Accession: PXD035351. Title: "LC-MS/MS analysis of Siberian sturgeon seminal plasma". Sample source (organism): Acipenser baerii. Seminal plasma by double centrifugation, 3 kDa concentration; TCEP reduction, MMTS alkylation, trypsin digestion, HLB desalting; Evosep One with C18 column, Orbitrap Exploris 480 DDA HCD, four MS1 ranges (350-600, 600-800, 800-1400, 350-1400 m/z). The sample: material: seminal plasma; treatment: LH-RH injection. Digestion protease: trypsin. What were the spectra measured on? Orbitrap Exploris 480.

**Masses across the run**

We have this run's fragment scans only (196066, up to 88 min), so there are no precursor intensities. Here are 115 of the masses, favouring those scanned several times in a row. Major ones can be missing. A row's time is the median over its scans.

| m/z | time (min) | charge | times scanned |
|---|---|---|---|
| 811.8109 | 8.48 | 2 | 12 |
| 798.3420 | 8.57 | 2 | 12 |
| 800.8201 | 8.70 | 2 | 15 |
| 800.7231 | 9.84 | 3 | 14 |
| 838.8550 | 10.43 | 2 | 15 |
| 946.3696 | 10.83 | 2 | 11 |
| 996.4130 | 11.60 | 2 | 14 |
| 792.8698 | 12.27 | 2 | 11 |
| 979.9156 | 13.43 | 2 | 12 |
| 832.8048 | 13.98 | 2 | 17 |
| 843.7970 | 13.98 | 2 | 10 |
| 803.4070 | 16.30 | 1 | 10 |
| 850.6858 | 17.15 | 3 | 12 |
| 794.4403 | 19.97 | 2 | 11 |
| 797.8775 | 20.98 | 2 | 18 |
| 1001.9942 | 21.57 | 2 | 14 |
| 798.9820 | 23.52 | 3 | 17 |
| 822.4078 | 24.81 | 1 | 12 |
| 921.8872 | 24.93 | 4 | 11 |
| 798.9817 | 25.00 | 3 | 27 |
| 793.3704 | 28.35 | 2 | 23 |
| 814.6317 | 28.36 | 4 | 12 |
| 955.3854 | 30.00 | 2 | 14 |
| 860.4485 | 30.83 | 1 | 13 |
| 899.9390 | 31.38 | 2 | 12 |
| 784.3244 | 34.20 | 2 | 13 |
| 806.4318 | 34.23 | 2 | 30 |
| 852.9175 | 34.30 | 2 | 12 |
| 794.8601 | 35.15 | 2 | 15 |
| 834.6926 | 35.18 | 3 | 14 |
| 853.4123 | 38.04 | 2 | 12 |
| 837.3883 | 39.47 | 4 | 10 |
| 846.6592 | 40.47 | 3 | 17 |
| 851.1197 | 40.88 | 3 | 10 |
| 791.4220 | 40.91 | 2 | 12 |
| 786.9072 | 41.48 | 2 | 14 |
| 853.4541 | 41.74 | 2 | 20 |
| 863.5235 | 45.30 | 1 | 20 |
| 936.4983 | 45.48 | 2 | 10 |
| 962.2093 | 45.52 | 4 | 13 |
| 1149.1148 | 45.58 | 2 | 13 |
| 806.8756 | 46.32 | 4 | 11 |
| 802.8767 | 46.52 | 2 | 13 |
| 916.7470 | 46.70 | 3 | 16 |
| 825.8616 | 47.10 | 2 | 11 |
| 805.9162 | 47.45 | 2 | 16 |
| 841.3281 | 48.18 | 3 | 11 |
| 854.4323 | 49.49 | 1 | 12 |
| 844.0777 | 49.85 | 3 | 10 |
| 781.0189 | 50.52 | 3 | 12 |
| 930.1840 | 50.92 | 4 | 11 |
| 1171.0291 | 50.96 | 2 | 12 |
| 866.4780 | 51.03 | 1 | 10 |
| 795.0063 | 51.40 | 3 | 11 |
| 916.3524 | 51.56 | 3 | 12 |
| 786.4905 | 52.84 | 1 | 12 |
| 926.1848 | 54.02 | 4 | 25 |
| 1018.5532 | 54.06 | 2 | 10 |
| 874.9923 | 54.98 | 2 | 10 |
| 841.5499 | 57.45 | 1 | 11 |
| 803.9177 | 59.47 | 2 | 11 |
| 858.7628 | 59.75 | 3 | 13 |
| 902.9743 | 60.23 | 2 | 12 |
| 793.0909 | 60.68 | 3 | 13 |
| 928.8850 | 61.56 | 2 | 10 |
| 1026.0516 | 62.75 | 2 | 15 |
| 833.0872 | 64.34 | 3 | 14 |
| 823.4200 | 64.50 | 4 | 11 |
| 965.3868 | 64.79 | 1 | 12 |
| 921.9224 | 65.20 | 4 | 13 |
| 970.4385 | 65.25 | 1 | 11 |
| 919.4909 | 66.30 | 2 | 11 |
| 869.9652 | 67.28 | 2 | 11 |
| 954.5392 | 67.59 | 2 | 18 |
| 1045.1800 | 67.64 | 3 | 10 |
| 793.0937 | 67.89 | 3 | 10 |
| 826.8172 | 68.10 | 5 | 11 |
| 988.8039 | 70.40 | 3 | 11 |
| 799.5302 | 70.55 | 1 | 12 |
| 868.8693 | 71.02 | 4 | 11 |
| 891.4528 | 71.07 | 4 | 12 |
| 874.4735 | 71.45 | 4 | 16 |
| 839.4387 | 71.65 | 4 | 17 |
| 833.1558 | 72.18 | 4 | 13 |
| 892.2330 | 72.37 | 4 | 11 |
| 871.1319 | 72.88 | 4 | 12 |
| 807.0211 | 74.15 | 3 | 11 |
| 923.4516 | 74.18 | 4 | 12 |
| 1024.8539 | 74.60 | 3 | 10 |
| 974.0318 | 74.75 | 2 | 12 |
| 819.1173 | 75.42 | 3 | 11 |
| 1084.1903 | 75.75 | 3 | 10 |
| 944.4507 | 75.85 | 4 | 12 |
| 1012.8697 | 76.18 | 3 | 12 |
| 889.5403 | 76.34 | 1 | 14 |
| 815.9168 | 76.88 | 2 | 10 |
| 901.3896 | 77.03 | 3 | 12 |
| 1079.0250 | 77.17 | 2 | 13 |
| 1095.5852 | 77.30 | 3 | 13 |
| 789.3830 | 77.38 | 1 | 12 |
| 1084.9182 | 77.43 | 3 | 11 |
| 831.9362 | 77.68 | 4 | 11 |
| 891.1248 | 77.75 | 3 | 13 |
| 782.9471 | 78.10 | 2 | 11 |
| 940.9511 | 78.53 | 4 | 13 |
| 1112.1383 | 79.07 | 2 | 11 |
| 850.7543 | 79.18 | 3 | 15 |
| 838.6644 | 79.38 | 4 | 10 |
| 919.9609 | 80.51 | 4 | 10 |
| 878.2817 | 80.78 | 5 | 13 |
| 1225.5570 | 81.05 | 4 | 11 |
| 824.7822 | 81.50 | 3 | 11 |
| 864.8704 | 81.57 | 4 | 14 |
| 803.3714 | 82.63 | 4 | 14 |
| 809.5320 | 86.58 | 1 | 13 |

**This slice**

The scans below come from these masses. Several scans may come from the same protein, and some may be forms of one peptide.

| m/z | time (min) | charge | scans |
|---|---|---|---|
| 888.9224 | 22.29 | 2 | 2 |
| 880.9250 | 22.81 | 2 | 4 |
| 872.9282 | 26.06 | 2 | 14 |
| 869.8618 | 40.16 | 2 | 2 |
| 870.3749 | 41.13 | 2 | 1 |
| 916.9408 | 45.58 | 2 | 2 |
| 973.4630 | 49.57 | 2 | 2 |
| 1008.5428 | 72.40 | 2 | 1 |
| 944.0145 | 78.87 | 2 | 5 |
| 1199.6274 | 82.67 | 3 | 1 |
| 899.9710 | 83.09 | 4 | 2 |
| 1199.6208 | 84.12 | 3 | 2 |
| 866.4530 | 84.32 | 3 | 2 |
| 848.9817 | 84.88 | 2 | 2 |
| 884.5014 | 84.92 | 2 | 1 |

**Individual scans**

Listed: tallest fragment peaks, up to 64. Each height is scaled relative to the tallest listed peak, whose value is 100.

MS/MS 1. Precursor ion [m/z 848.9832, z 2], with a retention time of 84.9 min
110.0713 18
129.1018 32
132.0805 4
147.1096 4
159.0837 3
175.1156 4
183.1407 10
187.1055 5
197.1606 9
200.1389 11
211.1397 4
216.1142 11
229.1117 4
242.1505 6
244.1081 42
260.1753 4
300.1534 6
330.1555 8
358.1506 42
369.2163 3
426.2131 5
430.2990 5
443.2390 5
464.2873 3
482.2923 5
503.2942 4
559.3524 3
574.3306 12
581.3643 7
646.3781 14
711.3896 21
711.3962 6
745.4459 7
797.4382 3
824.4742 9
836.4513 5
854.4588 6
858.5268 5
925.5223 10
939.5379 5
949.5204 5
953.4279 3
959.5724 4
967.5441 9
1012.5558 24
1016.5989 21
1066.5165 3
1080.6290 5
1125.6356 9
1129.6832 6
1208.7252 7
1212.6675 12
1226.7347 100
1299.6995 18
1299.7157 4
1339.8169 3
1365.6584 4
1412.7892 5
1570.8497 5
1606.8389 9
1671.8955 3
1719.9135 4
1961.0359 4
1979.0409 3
Likeliest peptide: GWNIPIGTLVSEGILK
Estimated probability: 99%
From: Transferrin-like domain-containing protein (EOD39_7237, A0A662YXR3, Acipenser ruthenus)
Labelled peaks: y_4 at 430.2990, y_6 at 646.3781, y_7 at 745.4459, y_8 at 858.5268, y_9 at 959.5724, y_10 at 1016.5989, y_11 at 1129.6832, y_12 at 1226.7347, y_13 at 1339.8169, b_2 at 244.1081, b_3 at 358.1506, y_1-H2O at 129.1018, y_12-H2O at 1208.7252, a_2 at 216.1142, a_3 at 330.1555, int. EGI at 300.1534, int. PIGT at 369.2163, int. PIGTLV at 581.3643

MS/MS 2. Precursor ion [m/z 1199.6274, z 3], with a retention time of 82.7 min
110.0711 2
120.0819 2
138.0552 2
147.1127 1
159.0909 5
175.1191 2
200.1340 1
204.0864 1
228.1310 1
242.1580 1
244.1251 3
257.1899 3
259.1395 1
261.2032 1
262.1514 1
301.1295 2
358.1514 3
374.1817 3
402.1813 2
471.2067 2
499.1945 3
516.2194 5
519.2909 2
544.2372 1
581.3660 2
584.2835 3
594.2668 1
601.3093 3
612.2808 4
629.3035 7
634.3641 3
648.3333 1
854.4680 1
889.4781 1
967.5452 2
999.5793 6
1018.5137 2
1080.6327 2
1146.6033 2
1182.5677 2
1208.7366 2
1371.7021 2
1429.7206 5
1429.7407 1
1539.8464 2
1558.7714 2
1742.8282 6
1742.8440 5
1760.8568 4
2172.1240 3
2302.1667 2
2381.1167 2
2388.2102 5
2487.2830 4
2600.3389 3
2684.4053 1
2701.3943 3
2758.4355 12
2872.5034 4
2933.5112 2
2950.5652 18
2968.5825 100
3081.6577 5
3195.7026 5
Likeliest peptide: SAGWNIPIGTLVSEGILKW[Oxidation]EGPEKEQIESAVSR
Estimated probability: 90%
From: Transferrin-like domain-containing protein (EOD39_7237, A0A662YXR3, Acipenser ruthenus)
Labelled peaks: y_1 at 175.1191, y_2 at 262.1514, y_5 at 519.2909, y_6 at 648.3333, y_8 at 889.4781, y_9 at 1018.5137, y_10 at 1146.6033, y_13 at 1429.7206, y_14 at 1558.7714, y_15 at 1760.8568, y_19 at 2172.1240, y_21 at 2388.2102, y_22 at 2487.2830, y_23 at 2600.3389, y_24 at 2701.3943, y_25 at 2758.4355, y_27 at 2968.5825, y_28 at 3081.6577, y_29 at 3195.7026, b_4 at 402.1813, b_5 at 516.2194, b_6 at 629.3035, y_15-H2O at 1742.8282, y_24-NH3 at 2684.4053, y_27-H2O at 2950.5652, b_5-NH3 at 499.1945, b_6-NH3 at 612.2808, a_4 at 374.1817, a_6 at 601.3093, int. WN at 301.1295, int. GWN at 358.1514, int. PIGTLV at 581.3660, W immonium at 159.0909

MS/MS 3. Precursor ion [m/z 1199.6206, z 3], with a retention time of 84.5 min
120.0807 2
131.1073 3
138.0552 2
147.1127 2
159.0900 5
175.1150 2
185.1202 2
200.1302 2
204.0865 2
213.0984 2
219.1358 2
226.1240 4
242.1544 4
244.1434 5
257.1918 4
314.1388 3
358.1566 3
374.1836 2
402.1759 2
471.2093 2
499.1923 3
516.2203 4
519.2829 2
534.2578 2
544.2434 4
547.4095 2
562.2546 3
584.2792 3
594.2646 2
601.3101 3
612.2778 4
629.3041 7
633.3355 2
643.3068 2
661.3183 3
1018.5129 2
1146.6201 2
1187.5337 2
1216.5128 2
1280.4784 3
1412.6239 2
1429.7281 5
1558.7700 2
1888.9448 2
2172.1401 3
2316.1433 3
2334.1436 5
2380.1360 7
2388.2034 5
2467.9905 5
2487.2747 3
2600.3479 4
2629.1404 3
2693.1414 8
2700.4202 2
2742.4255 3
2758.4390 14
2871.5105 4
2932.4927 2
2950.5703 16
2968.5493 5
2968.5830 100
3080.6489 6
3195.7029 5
Likeliest peptide: SAGWNIPIGTLVSEGILKW[Oxidation]EGPEKEQIESAVSR
Estimated probability: 40%
From: Transferrin-like domain-containing protein (EOD39_7237, A0A662YXR3, Acipenser ruthenus), if the peptide is right
Labelled peaks: y_5 at 519.2829, y_9 at 1018.5129, y_10 at 1146.6201, y_13 at 1429.7281, y_14 at 1558.7700, y_16 at 1888.9448, y_19 at 2172.1401, y_21 at 2388.2034, y_22 at 2487.2747, y_23 at 2600.3479, y_25 at 2758.4390, y_26 at 2871.5105, y_27 at 2968.5493, y_29 at 3195.7029, b_4 at 402.1759, b_5 at 516.2203, b_6 at 629.3041, y_2-H2O at 244.1434, y_27-H2O at 2950.5703, b_5-NH3 at 499.1923, b_6-NH3 at 612.2778, b_27-NH3 at 2932.4927, a_4 at 374.1836, a_6 at 601.3101, W immonium at 159.0900

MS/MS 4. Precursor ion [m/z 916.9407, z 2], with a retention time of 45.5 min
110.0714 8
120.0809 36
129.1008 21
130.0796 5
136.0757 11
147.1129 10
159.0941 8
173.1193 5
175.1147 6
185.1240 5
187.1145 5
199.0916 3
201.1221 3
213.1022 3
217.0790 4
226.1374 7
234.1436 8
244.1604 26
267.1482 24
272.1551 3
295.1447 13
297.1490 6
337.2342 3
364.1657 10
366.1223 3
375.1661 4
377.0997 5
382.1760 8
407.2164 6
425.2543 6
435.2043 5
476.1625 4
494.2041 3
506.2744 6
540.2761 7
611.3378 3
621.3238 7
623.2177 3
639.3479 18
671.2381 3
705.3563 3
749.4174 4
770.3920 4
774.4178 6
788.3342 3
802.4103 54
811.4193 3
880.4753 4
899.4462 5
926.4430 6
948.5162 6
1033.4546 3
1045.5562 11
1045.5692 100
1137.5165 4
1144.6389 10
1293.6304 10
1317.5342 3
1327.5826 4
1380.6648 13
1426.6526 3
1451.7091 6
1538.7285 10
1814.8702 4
Likeliest peptide: FFSASC[Methylthio]VPGAAKDVYPK
Estimated probability: 99%
From: Transferrin-like domain-containing protein (EOD39_7237, A0A662YXR3, Acipenser ruthenus)
Labelled peaks: y_1 at 147.1129, y_5 at 621.3238, y_6 at 749.4174, y_9 at 948.5162, y_10 at 1045.5692, y_11 at 1144.6389, y_12 at 1293.6304, y_13 at 1380.6648, y_14 at 1451.7091, y_15 at 1538.7285, b_2 at 295.1447, b_3 at 382.1760, b_13 at 1327.5826, b_14 at 1426.6526, y_1-H2O at 129.1008, b_3-H2O at 364.1657, b_4-H2O at 435.2043, b_6-H2O at 671.2381, a_2 at 267.1482, int. PGAAK at 425.2543, int. PGAAKD at 540.2761, F immonium at 120.0809, Y immonium at 136.0757

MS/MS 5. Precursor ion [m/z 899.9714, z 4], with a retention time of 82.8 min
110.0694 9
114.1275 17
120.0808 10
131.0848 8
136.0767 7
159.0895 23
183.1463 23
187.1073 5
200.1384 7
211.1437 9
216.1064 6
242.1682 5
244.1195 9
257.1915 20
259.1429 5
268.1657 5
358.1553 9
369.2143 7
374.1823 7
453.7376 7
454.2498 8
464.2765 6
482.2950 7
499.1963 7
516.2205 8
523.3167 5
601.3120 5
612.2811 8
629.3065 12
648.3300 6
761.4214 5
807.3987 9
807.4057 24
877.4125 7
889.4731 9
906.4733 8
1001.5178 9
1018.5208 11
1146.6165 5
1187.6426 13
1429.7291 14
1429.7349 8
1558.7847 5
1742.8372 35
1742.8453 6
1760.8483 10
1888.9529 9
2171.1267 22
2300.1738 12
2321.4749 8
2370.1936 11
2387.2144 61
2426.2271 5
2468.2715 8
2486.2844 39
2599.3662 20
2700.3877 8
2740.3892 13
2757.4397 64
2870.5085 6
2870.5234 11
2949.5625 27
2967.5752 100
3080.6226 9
Likeliest peptide: SAGWNIPIGTLVSEGILKW[Oxidation]EGPEKEQIESAVSR
Estimated probability: 40%
From: Transferrin-like domain-containing protein (EOD39_7237, A0A662YXR3, Acipenser ruthenus), if the peptide is right
Labelled peaks: y_6 at 648.3300, y_7 at 761.4214, y_8 at 889.4731, y_9 at 1018.5208, y_10 at 1146.6165, y_13 at 1429.7291, y_14 at 1558.7847, y_15 at 1760.8483, y_16 at 1888.9529, y_17^2 at 1001.5178, b_5 at 516.2205, b_6 at 629.3065, b_27 at 2949.5625, y_15-H2O at 1742.8372, y_21-H2O at 2370.1936, y_25-H2O at 2740.3892, b_5-NH3 at 499.1963, b_6-NH3 at 612.2811, a_6 at 601.3120, int. PIG at 268.1657, int. GWN at 358.1553, int. PIGT at 369.2143, W immonium at 159.0895

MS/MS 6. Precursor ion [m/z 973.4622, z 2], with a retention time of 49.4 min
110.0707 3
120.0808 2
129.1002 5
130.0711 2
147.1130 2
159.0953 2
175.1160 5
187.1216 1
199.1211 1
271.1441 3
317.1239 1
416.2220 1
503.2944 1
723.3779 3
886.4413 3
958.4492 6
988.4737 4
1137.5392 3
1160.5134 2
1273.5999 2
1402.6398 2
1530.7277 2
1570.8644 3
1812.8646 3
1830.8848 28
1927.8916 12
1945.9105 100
Likeliest peptide: DGSRKELSDYLSC[Methylthio]SLAR
Estimated probability: 90%
From: Transferrin-like domain-containing protein (EOD39_7237, A0A662YXR3, Acipenser ruthenus)
Labelled peaks: y_1 at 175.1160, y_8 at 958.4492, y_10 at 1160.5134, y_11 at 1273.5999, y_12 at 1402.6398, y_13 at 1530.7277, y_16 at 1830.8848, b_9 at 988.4737, y_16-H2O at 1812.8646, parent at 1945.9105

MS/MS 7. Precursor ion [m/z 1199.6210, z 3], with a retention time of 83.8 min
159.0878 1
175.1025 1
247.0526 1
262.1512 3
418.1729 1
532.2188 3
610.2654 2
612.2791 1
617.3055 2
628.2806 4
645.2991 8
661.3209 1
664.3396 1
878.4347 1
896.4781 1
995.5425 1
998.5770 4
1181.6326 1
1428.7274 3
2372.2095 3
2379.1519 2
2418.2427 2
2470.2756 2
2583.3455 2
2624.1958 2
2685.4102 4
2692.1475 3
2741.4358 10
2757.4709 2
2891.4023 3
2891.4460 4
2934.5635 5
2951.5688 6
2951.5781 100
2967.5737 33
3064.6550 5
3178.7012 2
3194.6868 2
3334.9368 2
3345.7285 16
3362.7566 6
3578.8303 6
Likeliest peptide: SAGW[Oxidation]NIPIGTLVSEGILKWEGPEKEQIESAVSR
Estimated probability: 35%
From: Transferrin-like domain-containing protein (EOD39_7237, A0A662YXR3, Acipenser ruthenus), if the peptide is right
Labelled peaks: y_2 at 262.1512, y_21 at 2372.2095, y_24 at 2685.4102, b_4 at 418.1729, b_5 at 532.2188, b_6 at 645.2991, y_27-H2O at 2934.5635, a_6 at 617.3055

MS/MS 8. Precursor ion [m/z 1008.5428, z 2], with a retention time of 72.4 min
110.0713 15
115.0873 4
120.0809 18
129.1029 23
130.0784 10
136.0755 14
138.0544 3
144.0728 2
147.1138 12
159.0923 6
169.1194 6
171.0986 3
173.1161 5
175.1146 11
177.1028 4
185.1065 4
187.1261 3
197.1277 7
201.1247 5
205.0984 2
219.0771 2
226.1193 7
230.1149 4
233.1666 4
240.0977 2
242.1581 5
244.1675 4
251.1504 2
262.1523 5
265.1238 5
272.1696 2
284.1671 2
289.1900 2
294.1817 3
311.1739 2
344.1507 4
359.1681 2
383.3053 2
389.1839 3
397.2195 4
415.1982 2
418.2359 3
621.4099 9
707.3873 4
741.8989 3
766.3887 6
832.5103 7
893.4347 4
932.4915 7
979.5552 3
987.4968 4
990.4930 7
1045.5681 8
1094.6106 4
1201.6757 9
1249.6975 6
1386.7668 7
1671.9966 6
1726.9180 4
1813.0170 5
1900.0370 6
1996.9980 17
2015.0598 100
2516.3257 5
Likeliest peptide: SDKNLAHKIWQYLEAAK via the M+1 peak
Estimated probability: 30%
Other contenders: SDKNLAHKIWQYIEAAK via the M+1 peak, probability 30%
From: Transferrin-like domain-containing protein (EOD39_7237, A0A662YXR3, Acipenser ruthenus), if the peptide is right
Labelled peaks for the leading candidate: y_1 at 147.1138, y_3 at 289.1900, y_4 at 418.2359, y_10 at 1249.6975, y_11 at 1386.7668, y_15 at 1813.0170, b_7 at 766.3887, b_14 at 1726.9180, y_1-H2O at 129.1029, y_2-NH3 at 201.1247, y_8-H2O at 990.4930, H immonium at 110.0713, Y immonium at 136.0755, W immonium at 159.0923

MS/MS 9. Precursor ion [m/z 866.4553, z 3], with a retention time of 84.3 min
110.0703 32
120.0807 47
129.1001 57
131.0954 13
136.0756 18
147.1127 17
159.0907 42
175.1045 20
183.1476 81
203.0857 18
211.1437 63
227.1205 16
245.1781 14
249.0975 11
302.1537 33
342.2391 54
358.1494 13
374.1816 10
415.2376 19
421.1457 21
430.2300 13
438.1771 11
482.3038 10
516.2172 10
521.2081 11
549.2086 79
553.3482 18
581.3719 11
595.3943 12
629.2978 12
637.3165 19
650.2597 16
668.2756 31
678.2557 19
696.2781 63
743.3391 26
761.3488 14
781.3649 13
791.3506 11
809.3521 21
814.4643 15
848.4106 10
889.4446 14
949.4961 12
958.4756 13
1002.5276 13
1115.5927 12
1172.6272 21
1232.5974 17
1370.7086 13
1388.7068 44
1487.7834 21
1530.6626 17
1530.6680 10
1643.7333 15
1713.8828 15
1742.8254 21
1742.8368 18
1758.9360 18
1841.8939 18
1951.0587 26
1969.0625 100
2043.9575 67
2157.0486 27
Compared with scan 2, the neutral mass is about 999.52 Da lighter. Recurring here: that scan's b_5 and b_6. Shifted by that mass: that scan's y_15 to 761.3488 (y_6 here), y_19 to 1172.6272 (y_10 here), y_21 to 1388.7068 (y_12 here), y_22 to 1487.7834 (y_13 here), y_25 to 1758.9360 (y_16 here).
Likeliest peptide: SAGWNIPIGTLVSEGILKW[Oxidation]EGPEK
Estimated probability: 75%
From: Transferrin-like domain-containing protein (EOD39_7237, A0A662YXR3, Acipenser ruthenus), if the peptide is right
Labelled peaks: y_1 at 147.1127, y_4 at 430.2300, y_6 at 761.3488, y_7 at 889.4446, y_8 at 1002.5276, y_9 at 1115.5927, y_10 at 1172.6272, y_12 at 1388.7068, y_13 at 1487.7834, y_16 at 1758.9360, y_18 at 1969.0625, b_5 at 516.2172, b_6 at 629.2978, y_6-H2O at 743.3391, y_12-H2O at 1370.7086, y_18-H2O at 1951.0587, int. GWN at 358.1494, W immonium at 159.0907

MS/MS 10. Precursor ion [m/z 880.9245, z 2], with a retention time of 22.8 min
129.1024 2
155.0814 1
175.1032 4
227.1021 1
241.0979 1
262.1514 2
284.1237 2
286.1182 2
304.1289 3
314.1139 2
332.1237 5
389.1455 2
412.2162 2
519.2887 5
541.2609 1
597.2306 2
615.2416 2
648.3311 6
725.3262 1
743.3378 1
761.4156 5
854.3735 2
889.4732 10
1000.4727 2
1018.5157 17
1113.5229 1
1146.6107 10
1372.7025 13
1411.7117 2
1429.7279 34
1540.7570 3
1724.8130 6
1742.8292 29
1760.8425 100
Relative to scan 2, the neutral mass is about 1836.03 Da lighter. Shared peaks include that scan's y_2, y_5, y_6, y_8, y_9, y_10 and y_13.
Likeliest peptide: W[Oxidation]EGPEKEQIESAVSR
Estimated probability: 75%
From: Transferrin-like domain-containing protein (EOD39_7237, A0A662YXR3, Acipenser ruthenus), if the peptide is right
Labelled peaks: y_2 at 262.1514, y_5 at 519.2887, y_6 at 648.3311, y_7 at 761.4156, y_8 at 889.4732, y_9 at 1018.5157, y_10 at 1146.6107, y_12 at 1372.7025, y_13 at 1429.7279, b_2 at 332.1237, b_3 at 389.1455, b_5 at 615.2416, b_6 at 743.3378, b_9 at 1113.5229, y_13-H2O at 1411.7117, y_14-H2O at 1540.7570, b_2-H2O at 314.1139, b_5-H2O at 597.2306, b_6-H2O at 725.3262, b_7-H2O at 854.3735, a_2 at 304.1289, parent at 1760.8425, int. GP at 155.0814, int. PE at 227.1021, int. EGP at 284.1237, int. GPEK at 412.2162

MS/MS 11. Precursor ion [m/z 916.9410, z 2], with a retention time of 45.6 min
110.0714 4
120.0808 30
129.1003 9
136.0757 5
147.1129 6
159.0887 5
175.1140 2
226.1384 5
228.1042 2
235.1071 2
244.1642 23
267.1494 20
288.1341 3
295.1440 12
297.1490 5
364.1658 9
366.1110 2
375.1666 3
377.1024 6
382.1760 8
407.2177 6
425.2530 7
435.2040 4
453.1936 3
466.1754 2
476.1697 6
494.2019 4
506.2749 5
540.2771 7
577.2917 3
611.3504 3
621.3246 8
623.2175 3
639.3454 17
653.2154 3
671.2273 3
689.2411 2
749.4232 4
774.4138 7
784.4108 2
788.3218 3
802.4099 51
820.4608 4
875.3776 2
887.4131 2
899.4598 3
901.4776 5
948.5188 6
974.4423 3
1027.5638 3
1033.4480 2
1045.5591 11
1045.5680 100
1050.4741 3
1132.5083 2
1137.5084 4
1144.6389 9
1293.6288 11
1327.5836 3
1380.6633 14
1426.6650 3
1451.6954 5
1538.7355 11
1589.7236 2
The same precursor as scan 4 and at about the same time. Recurring here: that scan's y_6, y_9, y_10, y_11, y_12, y_13, y_14 and y_15.
Likeliest peptide: FFSASC[Methylthio]VPGAAKDVYPK
Estimated probability: 99%
From: Transferrin-like domain-containing protein (EOD39_7237, A0A662YXR3, Acipenser ruthenus)
Labelled peaks: y_1 at 147.1129, y_2 at 244.1642, y_5 at 621.3246, y_6 at 749.4232, y_7 at 820.4608, y_9 at 948.5188, y_10 at 1045.5680, y_11 at 1144.6389, y_12 at 1293.6288, y_13 at 1380.6633, y_14 at 1451.6954, y_15 at 1538.7355, b_2 at 295.1440, b_3 at 382.1760, b_6 at 689.2411, b_7 at 788.3218, b_13 at 1327.5836, b_14 at 1426.6650, b_15 at 1589.7236, y_10-H2O at 1027.5638, b_3-H2O at 364.1658, b_4-H2O at 435.2040, b_6-H2O at 671.2273, a_2 at 267.1494, int. FS at 235.1071, int. PGAAK at 425.2530, int. PGAAKD at 540.2771, F immonium at 120.0808, Y immonium at 136.0757

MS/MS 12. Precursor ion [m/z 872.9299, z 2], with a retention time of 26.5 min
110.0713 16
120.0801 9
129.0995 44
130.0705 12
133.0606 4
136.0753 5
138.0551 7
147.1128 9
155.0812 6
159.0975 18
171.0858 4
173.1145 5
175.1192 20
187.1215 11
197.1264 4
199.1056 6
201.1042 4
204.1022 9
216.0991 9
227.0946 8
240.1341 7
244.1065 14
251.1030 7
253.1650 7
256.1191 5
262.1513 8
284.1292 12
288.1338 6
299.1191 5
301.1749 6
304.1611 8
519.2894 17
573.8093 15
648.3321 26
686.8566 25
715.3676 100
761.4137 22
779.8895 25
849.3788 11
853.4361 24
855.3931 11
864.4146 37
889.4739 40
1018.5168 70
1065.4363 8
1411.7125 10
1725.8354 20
Compared with scan 2, this peptide measures about 1852.02 Da lighter. Recurring here: that scan's y_1, y_2, y_5, y_6, y_8 and y_9.
Likeliest peptide: WEGPEKEQIESAVSR
Estimated probability: 99%
From: Transferrin-like domain-containing protein (EOD39_7237, A0A662YXR3, Acipenser ruthenus)
Labelled peaks: y_1 at 175.1192, y_2 at 262.1513, y_5 at 519.2894, y_6 at 648.3321, y_7 at 761.4137, y_8 at 889.4739, y_9 at 1018.5168, y_10^2 at 573.8093, y_12^2 at 686.8566, y_13^2 at 715.3676, y_14^2 at 779.8895, y_13-H2O at 1411.7125, a_2 at 288.1338, parent-NH3^2 at 864.4146, int. GP at 155.0812

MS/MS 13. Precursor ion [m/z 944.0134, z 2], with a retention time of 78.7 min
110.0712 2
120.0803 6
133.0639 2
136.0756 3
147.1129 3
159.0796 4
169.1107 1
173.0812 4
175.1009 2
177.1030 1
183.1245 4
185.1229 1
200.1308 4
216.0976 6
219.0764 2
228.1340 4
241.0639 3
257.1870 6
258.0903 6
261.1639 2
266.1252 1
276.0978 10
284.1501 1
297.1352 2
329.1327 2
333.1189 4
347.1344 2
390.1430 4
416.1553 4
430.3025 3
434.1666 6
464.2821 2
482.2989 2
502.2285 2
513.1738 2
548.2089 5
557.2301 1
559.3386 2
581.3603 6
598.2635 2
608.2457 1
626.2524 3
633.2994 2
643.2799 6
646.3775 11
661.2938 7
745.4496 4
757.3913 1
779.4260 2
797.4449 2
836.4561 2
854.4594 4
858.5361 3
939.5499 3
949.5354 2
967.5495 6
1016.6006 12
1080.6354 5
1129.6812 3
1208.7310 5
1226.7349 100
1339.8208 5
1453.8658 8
Against scan 1, this peptide measures about 190.06 Da heavier. Recurring here: that scan's y_4, y_6, y_7, y_8, y_10, y_11, y_12 and y_13. Moved by the same mass: that scan's b_2 to 434.1666 (b_4 here), b_3 to 548.2089 (b_5 here).
Likeliest peptide: SAGW[Dioxidation]NIPIGTLVSEGILK
Estimated probability: 90%
From: Transferrin-like domain-containing protein (EOD39_7237, A0A662YXR3, Acipenser ruthenus)
Labelled peaks: y_1 at 147.1129, y_4 at 430.3025, y_6 at 646.3775, y_7 at 745.4496, y_8 at 858.5361, y_10 at 1016.6006, y_11 at 1129.6812, y_12 at 1226.7349, y_13 at 1339.8208, y_14 at 1453.8658, b_3 at 216.0976, b_4 at 434.1666, b_5 at 548.2089, b_6 at 661.2938, y_12-H2O at 1208.7310, b_4-H2O at 416.1553, b_6-H2O at 643.2799, a_6 at 633.2994, int. NI at 228.1340, int. GW[Dioxidation] at 276.0978, int. W[Dioxidation]N at 333.1189, int. AGW[Dioxidation] at 347.1344, int. GW[Dioxidation]N at 390.1430, int. PIGTL at 482.2989

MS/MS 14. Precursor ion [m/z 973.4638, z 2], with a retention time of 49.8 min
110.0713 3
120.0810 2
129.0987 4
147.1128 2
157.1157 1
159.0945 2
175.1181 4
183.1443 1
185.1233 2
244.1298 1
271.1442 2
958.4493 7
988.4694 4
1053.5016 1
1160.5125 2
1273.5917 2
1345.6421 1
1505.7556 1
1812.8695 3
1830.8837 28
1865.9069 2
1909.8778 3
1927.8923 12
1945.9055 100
The same precursor as scan 6 and at about the same time. The peaks in common include that scan's b_9, y_1, y_8, y_10, y_11 and y_16.
Likeliest peptide: DGSRKELSDYLSC[Methylthio]SLAR
Estimated probability: 90%
From: Transferrin-like domain-containing protein (EOD39_7237, A0A662YXR3, Acipenser ruthenus)
Labelled peaks: y_1 at 175.1181, y_8 at 958.4493, y_10 at 1160.5125, y_11 at 1273.5917, y_16 at 1830.8837, b_9 at 988.4694, y_16-H2O at 1812.8695, parent at 1945.9055

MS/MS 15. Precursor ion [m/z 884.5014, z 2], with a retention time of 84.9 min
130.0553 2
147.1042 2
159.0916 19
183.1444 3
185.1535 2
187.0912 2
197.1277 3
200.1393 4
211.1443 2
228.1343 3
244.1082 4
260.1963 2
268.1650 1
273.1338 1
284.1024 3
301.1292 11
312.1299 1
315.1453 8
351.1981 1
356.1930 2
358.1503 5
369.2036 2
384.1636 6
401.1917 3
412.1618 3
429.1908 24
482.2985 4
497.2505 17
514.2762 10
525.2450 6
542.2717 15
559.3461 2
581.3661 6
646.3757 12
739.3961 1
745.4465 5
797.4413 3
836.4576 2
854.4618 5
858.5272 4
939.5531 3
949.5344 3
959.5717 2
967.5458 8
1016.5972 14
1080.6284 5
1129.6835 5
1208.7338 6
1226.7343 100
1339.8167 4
Against scan 1, the neutral mass is about 71.04 Da heavier. Recurring here: scan 1's y_6, y_7, y_8, y_9, y_10, y_11, y_12 and y_13. Moved by the same mass: scan 1's b_2 to 315.1453 (b_3 here), b_3 to 429.1908 (b_4 here).
Likeliest peptide: AGWNIPIGTLVSEGILK
Estimated probability: 99%
From: Transferrin-like domain-containing protein (EOD39_7237, A0A662YXR3, Acipenser ruthenus)
Labelled peaks: y_2 at 260.1963, y_5 at 559.3461, y_6 at 646.3757, y_7 at 745.4465, y_8 at 858.5272, y_9 at 959.5717, y_10 at 1016.5972, y_11 at 1129.6835, y_12 at 1226.7343, y_13 at 1339.8167, b_3 at 315.1453, b_4 at 429.1908, b_5 at 542.2717, y_12-H2O at 1208.7338, b_4-NH3 at 412.1618, b_5-NH3 at 525.2450, a_4 at 401.1917, a_5 at 514.2762, int. NI-CO at 200.1393, int. IP at 211.1443, int. NI at 228.1343, int. GW at 244.1082, int. PIG at 268.1650, int. WN-CO at 273.1338, int. WN at 301.1292, int. GWN at 358.1503, int. PIGTL at 482.2985, int. PIGTLV at 581.3661, W immonium at 159.0916

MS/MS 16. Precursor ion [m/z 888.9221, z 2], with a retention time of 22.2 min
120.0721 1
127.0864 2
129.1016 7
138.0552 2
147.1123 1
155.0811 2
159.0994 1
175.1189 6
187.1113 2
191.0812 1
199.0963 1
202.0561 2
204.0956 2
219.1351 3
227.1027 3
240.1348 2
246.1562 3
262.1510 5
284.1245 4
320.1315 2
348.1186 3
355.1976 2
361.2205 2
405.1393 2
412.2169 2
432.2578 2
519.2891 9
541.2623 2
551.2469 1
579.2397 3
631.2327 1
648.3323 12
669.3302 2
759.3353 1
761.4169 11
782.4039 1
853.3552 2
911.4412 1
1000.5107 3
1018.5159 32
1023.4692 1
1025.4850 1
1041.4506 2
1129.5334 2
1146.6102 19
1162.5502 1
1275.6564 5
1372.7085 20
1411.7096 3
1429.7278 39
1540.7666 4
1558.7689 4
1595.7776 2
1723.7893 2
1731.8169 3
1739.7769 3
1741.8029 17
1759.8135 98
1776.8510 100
Relative to scan 12, this peptide measures about 31.98 Da heavier. The peaks in common include scan 12's y_1, y_2, y_5, y_6, y_7 and y_9.
Likeliest peptide: W[Dioxidation]EGPEKEQIESAVSR
Estimated probability: 90%
From: Transferrin-like domain-containing protein (EOD39_7237, A0A662YXR3, Acipenser ruthenus)
Labelled peaks: y_1 at 175.1189, y_2 at 262.1510, y_3 at 361.2205, y_4 at 432.2578, y_5 at 519.2891, y_6 at 648.3323, y_7 at 761.4169, y_9 at 1018.5159, y_10 at 1146.6102, y_11 at 1275.6564, y_12 at 1372.7085, y_13 at 1429.7278, y_14 at 1558.7689, b_2 at 348.1186, b_3 at 405.1393, b_5 at 631.2327, b_6 at 759.3353, y_9-H2O at 1000.5107, y_13-H2O at 1411.7096, y_14-H2O at 1540.7666, a_1 at 191.0812, parent at 1776.8510, int. EGP at 284.1245, int. PEK at 355.1976, int. GPEK at 412.2169

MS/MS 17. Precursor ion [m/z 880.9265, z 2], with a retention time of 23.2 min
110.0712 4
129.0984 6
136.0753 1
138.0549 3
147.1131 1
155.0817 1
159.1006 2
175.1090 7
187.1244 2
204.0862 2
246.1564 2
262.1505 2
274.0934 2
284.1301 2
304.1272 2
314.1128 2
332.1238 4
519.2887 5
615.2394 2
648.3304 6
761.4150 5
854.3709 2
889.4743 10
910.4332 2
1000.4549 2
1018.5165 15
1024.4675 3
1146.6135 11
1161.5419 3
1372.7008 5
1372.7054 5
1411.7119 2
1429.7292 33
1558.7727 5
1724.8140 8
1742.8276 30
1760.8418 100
Compared with scan 12, this peptide measures about 15.99 Da heavier. Shared peaks include that scan's y_2, y_5, y_6, y_7, y_8 and y_9.
Likeliest peptide: W[Oxidation]EGPEKEQIESAVSR
Estimated probability: 90%
From: Transferrin-like domain-containing protein (EOD39_7237, A0A662YXR3, Acipenser ruthenus)
Labelled peaks: y_2 at 262.1505, y_5 at 519.2887, y_6 at 648.3304, y_7 at 761.4150, y_8 at 889.4743, y_9 at 1018.5165, y_10 at 1146.6135, y_12 at 1372.7054, y_13 at 1429.7292, y_14 at 1558.7727, b_2 at 332.1238, b_5 at 615.2394, y_13-H2O at 1411.7119, b_2-H2O at 314.1128, b_7-H2O at 854.3709, a_2 at 304.1272, parent at 1760.8418

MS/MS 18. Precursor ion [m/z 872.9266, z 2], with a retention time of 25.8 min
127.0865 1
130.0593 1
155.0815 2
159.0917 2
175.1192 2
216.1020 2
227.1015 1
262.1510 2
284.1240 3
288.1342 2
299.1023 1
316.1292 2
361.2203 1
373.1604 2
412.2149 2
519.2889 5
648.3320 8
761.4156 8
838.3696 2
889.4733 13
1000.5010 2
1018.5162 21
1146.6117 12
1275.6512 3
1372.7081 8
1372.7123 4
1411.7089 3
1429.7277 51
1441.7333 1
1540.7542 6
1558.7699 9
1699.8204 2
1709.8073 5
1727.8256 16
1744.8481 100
Same precursor as scan 12. Recurring here: scan 12's y_1, y_2, y_5, y_6, y_7, y_8 and y_9.
Likeliest peptide: WEGPEKEQIESAVSR
Estimated probability: 99%
From: Transferrin-like domain-containing protein (EOD39_7237, A0A662YXR3, Acipenser ruthenus)
Labelled peaks: y_1 at 175.1192, y_2 at 262.1510, y_3 at 361.2203, y_5 at 519.2889, y_6 at 648.3320, y_7 at 761.4156, y_8 at 889.4733, y_9 at 1018.5162, y_10 at 1146.6117, y_11 at 1275.6512, y_12 at 1372.7081, y_13 at 1429.7277, y_14 at 1558.7699, b_2 at 316.1292, y_9-H2O at 1000.5010, y_13-H2O at 1411.7089, y_14-H2O at 1540.7542, b_7-H2O at 838.3696, a_2 at 288.1342, parent at 1744.8481, int. GP-CO at 127.0865, int. GP at 155.0815, int. PE at 227.1015, int. EGP at 284.1240, W immonium at 159.0917

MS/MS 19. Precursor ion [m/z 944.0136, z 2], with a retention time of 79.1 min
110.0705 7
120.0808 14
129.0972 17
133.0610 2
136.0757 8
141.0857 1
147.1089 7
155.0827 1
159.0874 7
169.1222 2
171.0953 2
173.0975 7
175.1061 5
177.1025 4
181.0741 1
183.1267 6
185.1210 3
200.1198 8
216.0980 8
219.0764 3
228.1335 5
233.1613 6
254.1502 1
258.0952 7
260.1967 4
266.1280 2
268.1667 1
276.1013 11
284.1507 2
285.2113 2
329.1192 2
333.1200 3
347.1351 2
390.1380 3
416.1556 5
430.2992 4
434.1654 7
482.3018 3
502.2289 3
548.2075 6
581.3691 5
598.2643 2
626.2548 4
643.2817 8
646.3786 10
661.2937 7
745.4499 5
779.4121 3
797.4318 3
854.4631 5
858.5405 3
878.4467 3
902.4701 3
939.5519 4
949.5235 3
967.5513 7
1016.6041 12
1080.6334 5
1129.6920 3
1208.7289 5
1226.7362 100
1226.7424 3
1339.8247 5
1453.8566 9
The same precursor as scan 13 and at about the same time. The peaks in common include that scan's y_6, y_7, y_8, y_10, y_11, y_12, y_13 and y_14.
Likeliest peptide: SAGW[Dioxidation]NIPIGTLVSEGILK
Estimated probability: 90%
From: Transferrin-like domain-containing protein (EOD39_7237, A0A662YXR3, Acipenser ruthenus)
Labelled peaks: y_2 at 260.1967, y_4 at 430.2992, y_6 at 646.3786, y_7 at 745.4499, y_8 at 858.5405, y_10 at 1016.6041, y_11 at 1129.6920, y_12 at 1226.7362, y_13 at 1339.8247, y_14 at 1453.8566, b_3 at 216.0980, b_4 at 434.1654, b_5 at 548.2075, b_6 at 661.2937, y_12-H2O at 1208.7289, b_4-H2O at 416.1556, b_6-H2O at 643.2817, int. NI at 228.1335, int. PIG at 268.1667, int. W[Dioxidation]N at 333.1200, int. AGW[Dioxidation] at 347.1351, int. GW[Dioxidation]N at 390.1380, int. PIGTLV at 581.3691

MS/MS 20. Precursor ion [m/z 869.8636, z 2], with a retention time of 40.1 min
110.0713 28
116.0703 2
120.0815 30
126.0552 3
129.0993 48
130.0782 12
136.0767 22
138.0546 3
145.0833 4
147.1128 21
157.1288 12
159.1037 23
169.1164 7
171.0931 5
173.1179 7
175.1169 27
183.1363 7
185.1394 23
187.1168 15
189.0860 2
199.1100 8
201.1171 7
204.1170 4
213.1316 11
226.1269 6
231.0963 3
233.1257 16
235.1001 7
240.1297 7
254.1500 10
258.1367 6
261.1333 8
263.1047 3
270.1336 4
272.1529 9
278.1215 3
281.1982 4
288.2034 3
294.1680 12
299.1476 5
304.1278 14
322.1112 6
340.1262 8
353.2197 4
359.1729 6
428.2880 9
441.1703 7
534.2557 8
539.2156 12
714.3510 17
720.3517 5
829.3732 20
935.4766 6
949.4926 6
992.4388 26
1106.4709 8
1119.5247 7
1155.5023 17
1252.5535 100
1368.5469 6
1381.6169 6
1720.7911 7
Likeliest peptide: SHMEPYYDYEGAFK via the M+2 peak
Estimated probability: 99%
From: Transferrin-like domain-containing protein (EOD39_7237, A0A662YXR3, Acipenser ruthenus)
Labelled peaks: y_1 at 147.1128, y_6 at 714.3510, y_7 at 829.3732, y_8 at 992.4388, y_9 at 1155.5023, y_10 at 1252.5535, y_5-NH3 at 534.2557, int. PYYD at 539.2156, H immonium at 110.0713, F immonium at 120.0815, Y immonium at 136.0767

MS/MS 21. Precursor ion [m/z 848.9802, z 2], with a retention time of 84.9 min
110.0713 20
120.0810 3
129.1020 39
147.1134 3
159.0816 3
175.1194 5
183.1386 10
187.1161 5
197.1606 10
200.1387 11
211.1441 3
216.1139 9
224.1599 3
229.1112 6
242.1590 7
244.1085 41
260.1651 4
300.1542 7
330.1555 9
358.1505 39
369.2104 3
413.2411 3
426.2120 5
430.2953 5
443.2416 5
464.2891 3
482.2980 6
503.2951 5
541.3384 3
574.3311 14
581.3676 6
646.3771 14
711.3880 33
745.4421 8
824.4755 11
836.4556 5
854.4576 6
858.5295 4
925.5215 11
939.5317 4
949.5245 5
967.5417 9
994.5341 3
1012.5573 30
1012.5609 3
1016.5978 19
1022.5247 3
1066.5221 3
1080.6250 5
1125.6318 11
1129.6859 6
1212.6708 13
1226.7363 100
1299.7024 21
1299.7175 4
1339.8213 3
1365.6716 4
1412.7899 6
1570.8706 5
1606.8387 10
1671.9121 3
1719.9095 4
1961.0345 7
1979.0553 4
Same precursor as scan 1 and at about the same time. Shared peaks include that scan's b_3, y_6, y_7, y_8, y_10, y_11, y_12 and y_13.
Likeliest peptide: GWNIPIGTLVSEGILK
Estimated probability: 99%
From: Transferrin-like domain-containing protein (EOD39_7237, A0A662YXR3, Acipenser ruthenus)
Labelled peaks: y_1 at 147.1134, y_6 at 646.3771, y_7 at 745.4421, y_8 at 858.5295, y_10 at 1016.5978, y_11 at 1129.6859, y_12 at 1226.7363, y_13 at 1339.8213, b_2 at 244.1085, b_3 at 358.1505, y_1-H2O at 129.1020, y_5-H2O at 541.3384, a_2 at 216.1139, a_3 at 330.1555, int. EGI at 300.1542, int. PIGT at 369.2104, int. EGIL at 413.2411, int. PIGTL at 482.2980, int. PIGTLV at 581.3676

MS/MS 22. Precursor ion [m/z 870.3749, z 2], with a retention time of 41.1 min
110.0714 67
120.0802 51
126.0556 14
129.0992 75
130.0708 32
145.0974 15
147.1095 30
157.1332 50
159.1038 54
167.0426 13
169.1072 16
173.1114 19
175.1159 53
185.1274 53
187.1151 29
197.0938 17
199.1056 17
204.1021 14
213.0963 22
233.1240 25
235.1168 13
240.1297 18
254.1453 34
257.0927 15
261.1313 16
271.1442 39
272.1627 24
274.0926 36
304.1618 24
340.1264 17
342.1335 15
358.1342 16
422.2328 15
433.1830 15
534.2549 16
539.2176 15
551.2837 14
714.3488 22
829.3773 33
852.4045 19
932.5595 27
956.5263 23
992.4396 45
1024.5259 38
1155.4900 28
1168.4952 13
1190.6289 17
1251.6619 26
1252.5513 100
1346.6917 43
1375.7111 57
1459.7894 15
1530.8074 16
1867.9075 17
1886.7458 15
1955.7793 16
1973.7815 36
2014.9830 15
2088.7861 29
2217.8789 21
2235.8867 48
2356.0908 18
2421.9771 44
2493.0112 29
Likeliest peptide: SHMEPYYDYEGAFK via the M+3 peak
Estimated probability: 98%
From: Transferrin-like domain-containing protein (EOD39_7237, A0A662YXR3, Acipenser ruthenus)
Labelled peaks: y_4 at 422.2328, y_5 at 551.2837, y_6 at 714.3488, y_7 at 829.3773, y_8 at 992.4396, y_9 at 1155.4900, y_10 at 1252.5513, y_5-NH3 at 534.2549, int. PYYD at 539.2176, H immonium at 110.0714, F immonium at 120.0802

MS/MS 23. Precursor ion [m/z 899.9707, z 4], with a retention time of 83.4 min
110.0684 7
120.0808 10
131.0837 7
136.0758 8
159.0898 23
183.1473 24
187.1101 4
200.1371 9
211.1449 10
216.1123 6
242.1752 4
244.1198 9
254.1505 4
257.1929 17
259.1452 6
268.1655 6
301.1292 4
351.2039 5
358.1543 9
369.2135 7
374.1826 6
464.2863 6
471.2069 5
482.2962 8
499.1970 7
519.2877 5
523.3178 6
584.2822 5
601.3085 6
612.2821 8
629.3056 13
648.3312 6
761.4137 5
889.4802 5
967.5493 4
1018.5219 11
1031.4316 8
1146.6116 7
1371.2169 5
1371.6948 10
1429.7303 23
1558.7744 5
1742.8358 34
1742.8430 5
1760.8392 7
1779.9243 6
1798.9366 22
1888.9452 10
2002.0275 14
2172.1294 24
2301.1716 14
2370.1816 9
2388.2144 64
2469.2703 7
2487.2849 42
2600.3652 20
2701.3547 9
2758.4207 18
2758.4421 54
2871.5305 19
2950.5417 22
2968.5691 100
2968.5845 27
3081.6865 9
The same neutral mass as scan 2, at another charge. The peaks in common include that scan's y_15, y_19, y_21, y_22, y_23, y_25, y_27 and y_28.
Likeliest peptide: SAGWNIPIGTLVSEGILKW[Oxidation]EGPEKEQIESAVSR
Estimated probability: 90%
From: Transferrin-like domain-containing protein (EOD39_7237, A0A662YXR3, Acipenser ruthenus)
Labelled peaks: y_5 at 519.2877, y_6 at 648.3312, y_7 at 761.4137, y_8 at 889.4802, y_9 at 1018.5219, y_10 at 1146.6116, y_13 at 1429.7303, y_14 at 1558.7744, y_15 at 1760.8392, y_16 at 1888.9452, y_17 at 2002.0275, y_19 at 2172.1294, y_20 at 2301.1716, y_21 at 2388.2144, y_22 at 2487.2849, y_23 at 2600.3652, y_25 at 2758.4207, y_26 at 2871.5305, y_27 at 2968.5691, y_28 at 3081.6865, b_6 at 629.3056, y_15-H2O at 1742.8358, y_21-H2O at 2370.1816, y_22-H2O at 2469.2703, y_25-NH3^2 at 1371.2169, y_27-H2O at 2950.5417, b_5-NH3 at 499.1970, b_6-NH3 at 612.2821, a_2 at 131.0837, a_6 at 601.3085, parent^2 at 1798.9366, int. VS at 187.1101, int. IP at 211.1449, int. PIG at 268.1655, int. WN at 301.1292, int. GWN at 358.1543, int. PIGT at 369.2135, int. PIGTL at 482.2962, W immonium at 159.0898

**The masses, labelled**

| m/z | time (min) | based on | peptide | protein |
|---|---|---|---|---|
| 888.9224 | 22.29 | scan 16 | W[Dioxidation]EGPEKEQIESAVSR | Transferrin-like domain-containing protein (A0A662YXR3) |
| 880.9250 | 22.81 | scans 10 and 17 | W[Oxidation]EGPEKEQIESAVSR | Transferrin-like domain-containing protein (A0A662YXR3) |
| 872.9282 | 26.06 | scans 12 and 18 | WEGPEKEQIESAVSR | Transferrin-like domain-containing protein (A0A662YXR3) |
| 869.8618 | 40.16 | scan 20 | SHMEPYYDYEGAFK via the M+2 peak | Transferrin-like domain-containing protein (A0A662YXR3) |
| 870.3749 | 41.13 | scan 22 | SHMEPYYDYEGAFK via the M+3 peak | Transferrin-like domain-containing protein (A0A662YXR3) |
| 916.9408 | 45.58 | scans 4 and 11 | FFSASC[Methylthio]VPGAAKDVYPK | Transferrin-like domain-containing protein (A0A662YXR3) |
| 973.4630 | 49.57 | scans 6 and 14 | DGSRKELSDYLSC[Methylthio]SLAR | Transferrin-like domain-containing protein (A0A662YXR3) |
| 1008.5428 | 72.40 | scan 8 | SDKNLAHKIWQYLEAAK via the M+1 peak (only a guess) | Transferrin-like domain-containing protein (A0A662YXR3), if the peptide is right |
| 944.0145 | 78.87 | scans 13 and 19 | SAGW[Dioxidation]NIPIGTLVSEGILK | Transferrin-like domain-containing protein (A0A662YXR3) |
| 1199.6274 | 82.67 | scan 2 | SAGWNIPIGTLVSEGILKW[Oxidation]EGPEKEQIESAVSR | Transferrin-like domain-containing protein (A0A662YXR3) |
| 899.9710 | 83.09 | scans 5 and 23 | SAGWNIPIGTLVSEGILKW[Oxidation]EGPEKEQIESAVSR | Transferrin-like domain-containing protein (A0A662YXR3) |
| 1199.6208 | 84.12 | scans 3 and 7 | SAGWNIPIGTLVSEGILKW[Oxidation]EGPEKEQIESAVSR (only a guess) | Transferrin-like domain-containing protein (A0A662YXR3), if the peptide is right |
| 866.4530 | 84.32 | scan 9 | SAGWNIPIGTLVSEGILKW[Oxidation]EGPEK (uncertain) | Transferrin-like domain-containing protein (A0A662YXR3), if the peptide is right |
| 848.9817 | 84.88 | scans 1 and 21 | GWNIPIGTLVSEGILK | Transferrin-like domain-containing protein (A0A662YXR3) |
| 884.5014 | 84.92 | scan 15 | AGWNIPIGTLVSEGILK | Transferrin-like domain-containing protein (A0A662YXR3) |

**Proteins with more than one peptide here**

- Scans 1, 2, 4, 6, 11, 12, 13, 14, 15, 16, 17, 18, 19, 20, 21, 22 and 23: 8 peptides of Transferrin-like domain-containing protein (EOD39_7237, A0A662YXR3, Acipenser ruthenus). These scans cover residues 136-185, 196-209 and 240-256 of its 734 residues. Scans 3, 5, 7, 8, 9 and 10 may belong here too.